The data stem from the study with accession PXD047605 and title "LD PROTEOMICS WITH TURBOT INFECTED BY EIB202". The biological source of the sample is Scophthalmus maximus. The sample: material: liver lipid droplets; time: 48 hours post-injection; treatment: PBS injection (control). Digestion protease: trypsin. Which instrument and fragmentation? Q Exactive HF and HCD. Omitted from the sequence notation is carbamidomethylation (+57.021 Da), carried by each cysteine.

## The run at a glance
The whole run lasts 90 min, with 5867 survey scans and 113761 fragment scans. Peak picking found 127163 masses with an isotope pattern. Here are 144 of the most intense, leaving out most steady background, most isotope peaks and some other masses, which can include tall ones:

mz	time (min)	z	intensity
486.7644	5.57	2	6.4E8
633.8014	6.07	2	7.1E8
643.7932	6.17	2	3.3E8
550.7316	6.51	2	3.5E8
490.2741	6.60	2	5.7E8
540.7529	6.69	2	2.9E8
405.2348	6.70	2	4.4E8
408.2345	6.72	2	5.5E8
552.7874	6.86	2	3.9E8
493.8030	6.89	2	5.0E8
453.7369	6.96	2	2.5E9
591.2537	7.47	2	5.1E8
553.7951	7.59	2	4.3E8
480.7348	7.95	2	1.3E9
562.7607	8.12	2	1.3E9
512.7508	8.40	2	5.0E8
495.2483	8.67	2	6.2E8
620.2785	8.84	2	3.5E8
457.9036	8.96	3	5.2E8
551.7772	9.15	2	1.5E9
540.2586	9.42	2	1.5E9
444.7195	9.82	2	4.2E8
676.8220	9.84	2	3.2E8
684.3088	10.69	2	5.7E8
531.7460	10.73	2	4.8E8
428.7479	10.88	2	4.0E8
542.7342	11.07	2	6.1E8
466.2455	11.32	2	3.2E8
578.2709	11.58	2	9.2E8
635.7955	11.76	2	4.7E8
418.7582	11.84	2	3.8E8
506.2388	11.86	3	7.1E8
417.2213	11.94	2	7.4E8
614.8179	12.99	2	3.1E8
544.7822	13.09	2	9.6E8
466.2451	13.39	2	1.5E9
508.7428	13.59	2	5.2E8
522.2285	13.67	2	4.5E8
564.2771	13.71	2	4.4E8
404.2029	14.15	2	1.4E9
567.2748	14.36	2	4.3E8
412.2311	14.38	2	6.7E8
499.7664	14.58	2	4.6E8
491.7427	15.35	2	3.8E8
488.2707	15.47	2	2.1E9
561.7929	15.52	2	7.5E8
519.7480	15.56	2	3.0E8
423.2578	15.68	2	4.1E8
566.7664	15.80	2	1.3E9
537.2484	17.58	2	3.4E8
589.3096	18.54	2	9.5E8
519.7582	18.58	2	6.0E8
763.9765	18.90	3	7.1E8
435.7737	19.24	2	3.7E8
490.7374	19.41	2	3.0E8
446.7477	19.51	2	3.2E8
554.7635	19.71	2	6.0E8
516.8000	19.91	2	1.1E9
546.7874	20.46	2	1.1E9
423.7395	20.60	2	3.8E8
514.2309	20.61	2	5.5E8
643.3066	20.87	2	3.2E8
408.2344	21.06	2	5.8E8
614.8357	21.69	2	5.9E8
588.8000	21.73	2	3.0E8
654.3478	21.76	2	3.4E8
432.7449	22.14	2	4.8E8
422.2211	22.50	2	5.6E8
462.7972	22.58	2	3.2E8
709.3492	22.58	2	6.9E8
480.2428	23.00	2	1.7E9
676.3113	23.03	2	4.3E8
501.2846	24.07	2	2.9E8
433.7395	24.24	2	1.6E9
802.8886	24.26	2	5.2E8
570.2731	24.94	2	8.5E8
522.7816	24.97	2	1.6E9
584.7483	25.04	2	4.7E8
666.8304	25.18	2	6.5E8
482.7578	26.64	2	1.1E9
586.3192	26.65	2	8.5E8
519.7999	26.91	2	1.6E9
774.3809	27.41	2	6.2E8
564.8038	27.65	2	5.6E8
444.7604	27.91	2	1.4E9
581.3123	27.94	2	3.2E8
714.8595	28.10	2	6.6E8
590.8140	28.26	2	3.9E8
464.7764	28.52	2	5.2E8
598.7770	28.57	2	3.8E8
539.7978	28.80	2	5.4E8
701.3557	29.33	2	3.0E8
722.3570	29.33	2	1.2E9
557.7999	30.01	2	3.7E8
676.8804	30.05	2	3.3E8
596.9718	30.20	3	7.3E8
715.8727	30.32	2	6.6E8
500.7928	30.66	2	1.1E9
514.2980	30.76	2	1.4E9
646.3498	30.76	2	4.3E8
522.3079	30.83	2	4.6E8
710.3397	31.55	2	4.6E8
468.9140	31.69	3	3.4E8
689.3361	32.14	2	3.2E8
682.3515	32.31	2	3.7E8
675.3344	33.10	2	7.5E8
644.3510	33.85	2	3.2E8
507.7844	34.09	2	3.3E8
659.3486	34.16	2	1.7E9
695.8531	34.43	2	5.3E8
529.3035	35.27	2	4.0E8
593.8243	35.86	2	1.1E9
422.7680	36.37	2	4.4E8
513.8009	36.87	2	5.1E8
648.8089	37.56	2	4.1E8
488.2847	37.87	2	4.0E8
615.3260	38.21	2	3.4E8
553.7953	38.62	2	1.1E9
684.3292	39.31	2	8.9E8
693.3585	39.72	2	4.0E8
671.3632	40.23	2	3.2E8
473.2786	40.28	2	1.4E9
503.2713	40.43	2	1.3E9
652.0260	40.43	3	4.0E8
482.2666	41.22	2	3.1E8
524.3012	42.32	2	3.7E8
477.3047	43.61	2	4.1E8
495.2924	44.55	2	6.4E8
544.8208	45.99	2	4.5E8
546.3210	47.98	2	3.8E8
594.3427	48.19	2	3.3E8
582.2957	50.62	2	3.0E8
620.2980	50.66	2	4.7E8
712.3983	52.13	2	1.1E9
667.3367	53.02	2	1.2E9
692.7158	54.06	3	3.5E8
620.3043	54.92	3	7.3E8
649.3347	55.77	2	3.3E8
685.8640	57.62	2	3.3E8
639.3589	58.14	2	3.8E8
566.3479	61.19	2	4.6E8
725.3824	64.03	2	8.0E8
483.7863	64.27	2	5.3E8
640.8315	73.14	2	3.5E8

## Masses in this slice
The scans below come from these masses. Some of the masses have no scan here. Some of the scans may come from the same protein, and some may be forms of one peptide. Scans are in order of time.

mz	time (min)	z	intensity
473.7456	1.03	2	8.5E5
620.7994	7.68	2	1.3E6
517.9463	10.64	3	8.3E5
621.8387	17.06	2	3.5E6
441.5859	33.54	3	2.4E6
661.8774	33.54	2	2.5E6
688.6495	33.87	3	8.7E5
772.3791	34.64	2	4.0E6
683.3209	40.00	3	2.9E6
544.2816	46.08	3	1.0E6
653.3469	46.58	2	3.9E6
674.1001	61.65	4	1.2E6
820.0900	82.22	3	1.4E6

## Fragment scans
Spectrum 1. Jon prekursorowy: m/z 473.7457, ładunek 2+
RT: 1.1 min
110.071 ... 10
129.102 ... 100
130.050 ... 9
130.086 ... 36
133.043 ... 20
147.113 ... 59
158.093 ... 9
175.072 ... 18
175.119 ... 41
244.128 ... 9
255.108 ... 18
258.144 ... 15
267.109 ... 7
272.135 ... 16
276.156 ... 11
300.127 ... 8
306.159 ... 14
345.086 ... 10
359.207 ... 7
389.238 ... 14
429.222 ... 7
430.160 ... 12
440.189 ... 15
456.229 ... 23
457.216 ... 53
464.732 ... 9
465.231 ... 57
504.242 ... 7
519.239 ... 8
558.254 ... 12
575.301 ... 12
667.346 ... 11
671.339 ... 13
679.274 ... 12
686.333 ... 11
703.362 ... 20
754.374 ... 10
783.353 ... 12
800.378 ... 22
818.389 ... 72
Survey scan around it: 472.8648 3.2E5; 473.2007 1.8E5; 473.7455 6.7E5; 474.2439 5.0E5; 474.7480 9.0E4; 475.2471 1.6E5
Suggested sequence: KDQGELEK
Posterior probability: 0.99
From: a variant or close relative of Myosin-9 (LOC118288546, A0A8D2ZMV8)
Annotated peaks: y1-H2O (129.102), y1-NH3 (130.086), y1 (147.113), b2 (244.128), y2-H2O (258.144), y2 (276.156), y3 (389.238), internal DQGE (430.160), precursor-H2O(2+) (464.732), precursor-NH3(2+) (465.231), b5 (558.254), y5 (575.301), b6 (671.339), y6-NH3 (686.333), y6 (703.362), b7-NH3 (783.353), b7 (800.378), y7 (818.389)

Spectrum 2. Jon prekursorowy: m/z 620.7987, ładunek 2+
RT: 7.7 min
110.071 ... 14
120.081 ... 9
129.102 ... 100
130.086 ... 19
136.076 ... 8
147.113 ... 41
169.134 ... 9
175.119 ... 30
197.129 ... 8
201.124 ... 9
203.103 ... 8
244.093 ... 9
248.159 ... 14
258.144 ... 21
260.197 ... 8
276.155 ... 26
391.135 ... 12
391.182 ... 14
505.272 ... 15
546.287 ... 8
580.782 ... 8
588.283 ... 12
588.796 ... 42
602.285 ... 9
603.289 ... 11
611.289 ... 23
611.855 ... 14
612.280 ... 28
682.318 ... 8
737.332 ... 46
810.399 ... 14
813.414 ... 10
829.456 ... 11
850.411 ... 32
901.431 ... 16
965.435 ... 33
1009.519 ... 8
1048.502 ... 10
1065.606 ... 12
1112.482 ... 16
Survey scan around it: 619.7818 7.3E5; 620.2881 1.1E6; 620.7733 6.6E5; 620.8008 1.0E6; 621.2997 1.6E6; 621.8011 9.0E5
Suggested sequence: KFDQM(ox)LADEK
Posterior probability: 0.90
From: a variant or close relative of Myosin-9 (LOC118288546, A0A8D2ZMV8)
Annotated peaks: immonium F (120.081), y1-H2O (129.102), y1-NH3 (130.086), y1 (147.113), y2-H2O (258.144), y2 (276.155), y3 (391.182), precursor-CH4SO(2+) (588.796), precursor-NH3(2+) (612.280), b7 (850.411), b8 (965.435), y9 (1112.482)

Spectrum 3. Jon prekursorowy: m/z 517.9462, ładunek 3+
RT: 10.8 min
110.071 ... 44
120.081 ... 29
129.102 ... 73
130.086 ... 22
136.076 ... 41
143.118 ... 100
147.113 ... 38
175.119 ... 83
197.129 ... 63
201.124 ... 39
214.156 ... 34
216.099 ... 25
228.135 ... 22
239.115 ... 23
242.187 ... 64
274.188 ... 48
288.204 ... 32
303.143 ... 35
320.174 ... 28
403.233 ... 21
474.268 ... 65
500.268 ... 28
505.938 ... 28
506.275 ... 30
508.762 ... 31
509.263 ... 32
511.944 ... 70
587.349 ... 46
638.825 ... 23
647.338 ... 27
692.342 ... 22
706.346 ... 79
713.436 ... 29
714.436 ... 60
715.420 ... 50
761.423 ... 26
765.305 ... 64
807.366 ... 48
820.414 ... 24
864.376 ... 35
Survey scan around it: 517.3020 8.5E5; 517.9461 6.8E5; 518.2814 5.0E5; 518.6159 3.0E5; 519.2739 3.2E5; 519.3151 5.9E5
Suggested sequence: QIQTHTQQLAEVR
Posterior probability: 0.99
From: a variant or close relative of Myosin-9 (LOC118288546, A0A8D2ZMV8)
Annotated peaks: immonium H (110.071), y1 (175.119), a2 (214.156), y2 (274.188), y3 (403.233), y4 (474.268), precursor-H2O(3+) (511.944), y5 (587.349), y11-NH3(2+) (647.338), b6-NH3 (692.342), y6 (715.420)

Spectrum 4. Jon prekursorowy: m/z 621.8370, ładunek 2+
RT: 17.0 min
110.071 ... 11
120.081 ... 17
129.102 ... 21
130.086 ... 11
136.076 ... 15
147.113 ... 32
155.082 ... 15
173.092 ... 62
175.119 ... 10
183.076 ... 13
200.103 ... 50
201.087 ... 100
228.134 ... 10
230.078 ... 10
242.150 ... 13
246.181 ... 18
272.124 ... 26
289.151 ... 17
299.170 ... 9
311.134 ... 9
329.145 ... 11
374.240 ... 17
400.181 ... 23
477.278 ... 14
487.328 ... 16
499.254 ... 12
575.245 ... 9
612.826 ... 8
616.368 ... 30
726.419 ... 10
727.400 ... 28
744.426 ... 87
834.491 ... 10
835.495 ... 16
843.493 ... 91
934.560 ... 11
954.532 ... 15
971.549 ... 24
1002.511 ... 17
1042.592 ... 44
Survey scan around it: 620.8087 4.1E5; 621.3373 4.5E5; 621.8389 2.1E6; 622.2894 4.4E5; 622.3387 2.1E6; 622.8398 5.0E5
Suggested sequence: AEAQVQELQVK
Posterior probability: 0.99
From: a variant or close relative of Myosin-9 (LOC118288546, A0A8D2ZMV8)
Annotated peaks: y1-H2O (129.102), y1-NH3 (130.086), y1 (147.113), a2 (173.092), b2-H2O (183.076), internal AQ (200.103), b2 (201.087), internal QV (228.134), internal LQ (242.150), y2 (246.181), b3 (272.124), internal AQV (299.170), internal EAQ-H2O (311.134), internal EAQ (329.145), y3 (374.240), b4 (400.181), y8-H2O(2+) (477.278), y4 (487.328), b5 (499.254), y5 (616.368), y6-H2O (726.419), y6-NH3 (727.400), y6 (744.426), y7 (843.493), y8-NH3 (954.532), y8 (971.549), y9 (1042.592)

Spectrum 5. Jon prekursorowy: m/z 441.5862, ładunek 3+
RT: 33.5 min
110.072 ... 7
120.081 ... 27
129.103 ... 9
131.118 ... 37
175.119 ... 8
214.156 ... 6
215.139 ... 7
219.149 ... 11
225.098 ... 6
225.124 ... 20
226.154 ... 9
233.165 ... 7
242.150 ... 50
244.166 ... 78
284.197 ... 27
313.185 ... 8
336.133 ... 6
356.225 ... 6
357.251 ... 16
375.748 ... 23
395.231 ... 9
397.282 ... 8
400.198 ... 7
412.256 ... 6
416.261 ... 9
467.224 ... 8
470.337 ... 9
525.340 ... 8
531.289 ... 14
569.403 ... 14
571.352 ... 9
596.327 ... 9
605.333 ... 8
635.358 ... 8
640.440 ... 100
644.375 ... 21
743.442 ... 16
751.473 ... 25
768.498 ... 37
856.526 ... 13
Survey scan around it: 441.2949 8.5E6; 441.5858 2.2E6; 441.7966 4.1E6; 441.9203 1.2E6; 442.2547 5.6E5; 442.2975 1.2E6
Suggested sequence: LESHLVLDQLR
Posterior probability: 0.99
From: a variant or close relative of Myosin-9 (LOC118288546, A0A8D2ZMV8)
Annotated peaks: immonium H (110.072), y1 (175.119), a2 (215.139), b2-H2O (225.124), y3 (416.261), b4 (467.224), y4 (531.289), y10-H2O(2+) (596.327), y10(2+) (605.333), y5 (644.375), y6 (743.442), y7 (856.526)
Probably co-isolated: LIGQLLPK (2+, m/z 441.29): y2 (244.166), b3 (284.197), y3 (357.251), b4 (412.256), y4 (470.337), b5 (525.340), y7 (768.498)

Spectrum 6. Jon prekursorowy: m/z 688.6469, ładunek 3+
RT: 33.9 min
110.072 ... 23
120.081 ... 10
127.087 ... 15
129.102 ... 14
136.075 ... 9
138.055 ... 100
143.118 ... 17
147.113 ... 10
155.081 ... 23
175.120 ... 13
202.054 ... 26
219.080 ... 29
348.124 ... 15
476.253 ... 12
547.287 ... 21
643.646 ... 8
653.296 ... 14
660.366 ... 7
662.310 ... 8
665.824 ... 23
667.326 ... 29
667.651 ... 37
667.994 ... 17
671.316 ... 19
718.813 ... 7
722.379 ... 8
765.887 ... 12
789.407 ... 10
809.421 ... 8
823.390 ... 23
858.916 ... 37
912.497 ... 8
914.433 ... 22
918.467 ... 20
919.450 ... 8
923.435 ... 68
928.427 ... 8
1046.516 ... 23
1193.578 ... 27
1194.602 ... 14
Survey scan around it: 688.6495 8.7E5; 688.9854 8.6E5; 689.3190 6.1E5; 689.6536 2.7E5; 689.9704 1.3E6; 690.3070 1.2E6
Suggested sequence: AM(ox)EADSLHFQEELATAER
Posterior probability: 0.99
From: a variant or close relative of Myosin-9 (LOC118288546, A0A8D2ZMV8)
Annotated peaks: immonium H (110.072), immonium F (120.081), b2-CH4SO (155.081), y1 (175.120), b2 (219.080), b3 (348.124), y4 (476.253), y5 (547.287), y6 (660.366), y11(2+) (665.824), y12(2+) (722.379), y13(2+) (765.887), y7 (789.407), y14(2+) (823.390), y15(2+) (858.916), y16-H2O(2+) (914.433), y8 (918.467), y16(2+) (923.435), y9 (1046.516), y10 (1193.578)

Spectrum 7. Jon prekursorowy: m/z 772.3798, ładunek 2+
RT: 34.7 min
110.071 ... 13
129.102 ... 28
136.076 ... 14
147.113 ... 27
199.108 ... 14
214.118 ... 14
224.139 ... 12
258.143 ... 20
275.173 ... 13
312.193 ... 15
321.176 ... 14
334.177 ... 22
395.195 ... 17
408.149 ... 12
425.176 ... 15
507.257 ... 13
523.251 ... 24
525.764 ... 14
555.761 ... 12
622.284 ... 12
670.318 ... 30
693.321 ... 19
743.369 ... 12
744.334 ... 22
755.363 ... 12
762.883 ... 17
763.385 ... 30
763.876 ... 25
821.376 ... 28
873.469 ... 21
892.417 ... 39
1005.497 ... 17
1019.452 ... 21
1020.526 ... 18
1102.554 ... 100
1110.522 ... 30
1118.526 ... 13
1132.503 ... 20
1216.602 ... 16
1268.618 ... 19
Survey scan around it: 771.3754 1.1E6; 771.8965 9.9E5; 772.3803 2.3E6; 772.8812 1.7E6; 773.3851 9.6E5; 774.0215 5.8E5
Suggested sequence: GGVNNPLAQADWSSK
Posterior probability: 0.99
From: a variant or close relative of Myosin-9 (LOC118288546, A0A8D2ZMV8)
Annotated peaks: y1-H2O (129.102), y1 (147.113), b3 (214.118), y3 (321.176), b5-NH3 (425.176), y4 (507.257), y5 (622.284), y6 (693.321), y7 (821.376), y8 (892.417), y9 (1005.497), y10 (1102.554), y11 (1216.602)

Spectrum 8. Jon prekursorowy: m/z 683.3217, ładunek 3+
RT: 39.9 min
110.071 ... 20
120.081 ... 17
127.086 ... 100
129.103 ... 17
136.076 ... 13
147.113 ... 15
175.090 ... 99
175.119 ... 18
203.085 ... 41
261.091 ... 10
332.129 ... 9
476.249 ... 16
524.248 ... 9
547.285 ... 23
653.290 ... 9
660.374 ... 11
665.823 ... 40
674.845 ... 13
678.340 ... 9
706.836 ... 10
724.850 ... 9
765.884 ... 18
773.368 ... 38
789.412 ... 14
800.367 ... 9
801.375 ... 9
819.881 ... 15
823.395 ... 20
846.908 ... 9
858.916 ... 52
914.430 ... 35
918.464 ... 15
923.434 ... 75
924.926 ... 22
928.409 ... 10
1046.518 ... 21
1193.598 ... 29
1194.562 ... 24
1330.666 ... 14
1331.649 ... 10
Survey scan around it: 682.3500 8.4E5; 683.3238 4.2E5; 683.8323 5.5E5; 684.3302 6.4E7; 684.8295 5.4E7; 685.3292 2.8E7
Compared with scan 6, this peptide measures about 15.98 Da lighter. Shared peaks include that scan's y8, y9, y10, y11(2+), y13(2+), y14(2+), y15(2+) and y16(2+).
Suggested sequence: AMEADSLHFQEELATAER
Posterior probability: 0.99
From: a variant or close relative of Myosin-9 (LOC118288546, A0A8D2ZMV8)
Annotated peaks: immonium H (110.071), immonium F (120.081), a2 (175.090), y1 (175.119), b2 (203.085), internal ME (261.091), b3 (332.129), y4 (476.249), y5 (547.285), y6 (660.374), y11(2+) (665.823), y13(2+) (765.884), y7 (789.412), y14(2+) (823.395), y15(2+) (858.916), y16-H2O(2+) (914.430), y8 (918.464), y16(2+) (923.434), b17-H2O(2+) (928.409), y9 (1046.518), y10 (1193.598)

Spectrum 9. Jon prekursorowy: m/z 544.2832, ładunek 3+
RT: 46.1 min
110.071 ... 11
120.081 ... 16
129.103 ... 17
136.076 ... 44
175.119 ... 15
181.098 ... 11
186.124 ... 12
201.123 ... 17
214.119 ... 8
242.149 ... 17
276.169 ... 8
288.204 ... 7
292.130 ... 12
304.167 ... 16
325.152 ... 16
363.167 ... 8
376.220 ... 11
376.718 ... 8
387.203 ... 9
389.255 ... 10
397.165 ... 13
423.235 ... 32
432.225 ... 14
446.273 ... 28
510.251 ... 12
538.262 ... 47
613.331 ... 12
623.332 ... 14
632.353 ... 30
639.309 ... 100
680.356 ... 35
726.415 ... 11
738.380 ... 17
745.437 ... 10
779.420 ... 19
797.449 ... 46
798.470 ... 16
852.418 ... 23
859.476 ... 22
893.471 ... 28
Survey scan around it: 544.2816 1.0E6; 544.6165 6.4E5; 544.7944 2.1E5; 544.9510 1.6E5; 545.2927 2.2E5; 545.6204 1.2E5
Suggested sequence: VCHLLGVNVTDFTR
Posterior probability: 0.99
From: a variant or close relative of Myosin-9 (LOC118288546, A0A8D2ZMV8)
Annotated peaks: immonium H (110.071), immonium F (120.081), y1 (175.119), internal VN-CO (186.124), internal VT (201.123), internal VN (214.119), y2 (276.169), b3 (397.165), y3 (423.235), b4 (510.251), y4 (538.262), b5 (623.332), y5 (639.309), b6 (680.356), y6 (738.380), b7 (779.420), y7 (852.418), b8 (893.471)

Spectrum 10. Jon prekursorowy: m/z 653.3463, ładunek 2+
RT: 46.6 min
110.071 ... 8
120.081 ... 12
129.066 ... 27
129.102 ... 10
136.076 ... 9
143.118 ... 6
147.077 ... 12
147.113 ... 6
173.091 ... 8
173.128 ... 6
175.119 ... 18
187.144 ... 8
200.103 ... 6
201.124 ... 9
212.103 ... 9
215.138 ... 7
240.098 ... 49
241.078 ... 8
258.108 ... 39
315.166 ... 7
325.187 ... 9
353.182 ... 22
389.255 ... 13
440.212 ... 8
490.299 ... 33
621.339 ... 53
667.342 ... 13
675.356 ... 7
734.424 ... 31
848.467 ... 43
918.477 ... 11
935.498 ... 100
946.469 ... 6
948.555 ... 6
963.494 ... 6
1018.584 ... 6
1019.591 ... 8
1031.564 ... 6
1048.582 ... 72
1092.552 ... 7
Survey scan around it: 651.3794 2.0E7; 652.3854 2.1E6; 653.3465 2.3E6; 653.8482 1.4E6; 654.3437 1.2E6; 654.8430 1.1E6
Suggested sequence: EQLSNLMTTLR
Posterior probability: 0.99
From: a variant or close relative of Myosin-9 (LOC118288546, A0A8D2ZMV8)
Annotated peaks: internal LS-CO (173.128), y1 (175.119), internal TL-CO (187.144), internal LS (201.124), internal TL (215.138), b2-H2O (240.098), b2 (258.108), internal LSN (315.166), b3-H2O (353.182), y3 (389.255), b4-H2O (440.212), y4 (490.299), y5 (621.339), b6-H2O (667.342), y6 (734.424), y7 (848.467), y8-NH3 (918.477), y8 (935.498), y9-NH3 (1031.564), y9 (1048.582)

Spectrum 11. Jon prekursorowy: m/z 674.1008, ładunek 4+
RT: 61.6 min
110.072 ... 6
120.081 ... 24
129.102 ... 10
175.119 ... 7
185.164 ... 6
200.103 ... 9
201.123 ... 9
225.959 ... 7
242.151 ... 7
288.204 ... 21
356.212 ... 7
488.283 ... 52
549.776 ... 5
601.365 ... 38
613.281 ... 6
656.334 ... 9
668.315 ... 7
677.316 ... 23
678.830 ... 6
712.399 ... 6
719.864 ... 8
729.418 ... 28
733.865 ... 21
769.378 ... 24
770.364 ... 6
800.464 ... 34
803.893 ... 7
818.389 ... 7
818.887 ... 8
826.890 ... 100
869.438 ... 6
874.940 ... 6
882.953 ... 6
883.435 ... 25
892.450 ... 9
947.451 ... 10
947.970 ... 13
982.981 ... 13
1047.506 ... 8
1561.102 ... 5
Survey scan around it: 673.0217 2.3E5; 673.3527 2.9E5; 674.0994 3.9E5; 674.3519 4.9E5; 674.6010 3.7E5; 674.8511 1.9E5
Suggested sequence: KLEGDSTELHDQIADLQAQIAELR
Posterior probability: 0.99
From: a variant or close relative of Myosin-9 (LOC118288546, A0A8D2ZMV8)
Annotated peaks: immonium H (110.072), y1 (175.119), internal QA (200.103), internal QI (242.151), y2 (288.204), y6-H2O(2+) (356.212), y4 (488.283), y5 (601.365), b11(2+) (613.281), b12-H2O(2+) (668.315), b12(2+) (677.316), y6-NH3 (712.399), y6 (729.418), b13(2+) (733.865), b14(2+) (769.378), y7 (800.464), b15-NH3(2+) (818.389), b15-NH3(2+) M+1 (818.887), b15(2+) (826.890), b16(2+) (883.435), b17(2+) (947.451), b18(2+) (982.981)

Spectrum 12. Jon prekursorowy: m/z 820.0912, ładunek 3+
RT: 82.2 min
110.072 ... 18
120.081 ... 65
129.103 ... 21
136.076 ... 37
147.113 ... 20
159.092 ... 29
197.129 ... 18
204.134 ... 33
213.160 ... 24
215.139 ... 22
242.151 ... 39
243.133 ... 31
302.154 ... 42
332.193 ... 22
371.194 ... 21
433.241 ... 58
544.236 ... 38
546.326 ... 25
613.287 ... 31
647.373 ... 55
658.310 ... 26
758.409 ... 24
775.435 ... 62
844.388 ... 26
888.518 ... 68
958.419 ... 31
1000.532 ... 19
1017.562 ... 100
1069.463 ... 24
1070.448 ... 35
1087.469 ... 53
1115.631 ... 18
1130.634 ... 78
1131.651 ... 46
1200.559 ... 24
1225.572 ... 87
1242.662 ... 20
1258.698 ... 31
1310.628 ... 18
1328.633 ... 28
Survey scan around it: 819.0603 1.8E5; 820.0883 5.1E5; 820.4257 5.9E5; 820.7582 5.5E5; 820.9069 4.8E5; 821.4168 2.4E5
Suggested sequence: QALESEWNELQIELQTLTQGK
Posterior probability: 0.99
From: a variant or close relative of Myosin-9 (LOC118288546, A0A8D2ZMV8)
Annotated peaks: y1-H2O (129.103), y1 (147.113), immonium W (159.092), internal TL-H2O (197.129), y2 (204.134), internal TL (215.139), internal LQ (242.151), internal LE (243.133), y3 (332.193), internal ELQ (371.194), y4 (433.241), y5 (546.326), y6 (647.373), b6 (658.310), y7-NH3 (758.409), y7 (775.435), b7 (844.388), y8 (888.518), b8 (958.419), y9-NH3 (1000.532), y9 (1017.562), b9-H2O (1069.463), b9-NH3 (1070.448), b9 (1087.469), y10 (1130.634), b10 (1200.559), y11 (1258.698), b11 (1328.633)

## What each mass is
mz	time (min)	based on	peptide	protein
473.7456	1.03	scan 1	KDQGELEK	a variant or close relative of Myosin-9 (A0A8D2ZMV8)
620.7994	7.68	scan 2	KFDQM(ox)LADEK	a variant or close relative of Myosin-9 (A0A8D2ZMV8)
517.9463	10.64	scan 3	QIQTHTQQLAEVR	a variant or close relative of Myosin-9 (A0A8D2ZMV8)
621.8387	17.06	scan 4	AEAQVQELQVK	a variant or close relative of Myosin-9 (A0A8D2ZMV8)
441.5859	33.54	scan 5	LESHLVLDQLR	a variant or close relative of Myosin-9 (A0A8D2ZMV8)
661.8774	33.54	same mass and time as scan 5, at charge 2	LESHLVLDQLR	a variant or close relative of Myosin-9 (A0A8D2ZMV8)
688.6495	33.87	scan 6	AM(ox)EADSLHFQEELATAER	a variant or close relative of Myosin-9 (A0A8D2ZMV8)
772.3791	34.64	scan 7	GGVNNPLAQADWSSK	a variant or close relative of Myosin-9 (A0A8D2ZMV8)
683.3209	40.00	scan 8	AMEADSLHFQEELATAER	a variant or close relative of Myosin-9 (A0A8D2ZMV8)
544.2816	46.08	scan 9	VCHLLGVNVTDFTR	a variant or close relative of Myosin-9 (A0A8D2ZMV8)
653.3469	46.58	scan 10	EQLSNLMTTLR	a variant or close relative of Myosin-9 (A0A8D2ZMV8)
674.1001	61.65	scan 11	KLEGDSTELHDQIADLQAQIAELR	a variant or close relative of Myosin-9 (A0A8D2ZMV8)
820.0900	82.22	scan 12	QALESEWNELQIELQTLTQGK	a variant or close relative of Myosin-9 (A0A8D2ZMV8)

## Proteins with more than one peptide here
- Scans 1, 2, 3, 4, 5, 6, 7, 8, 9, 10, 11 and 12: 11 peptides of Myosin-9 (LOC118288546, A0A8D2ZMV8) or of its close relatives.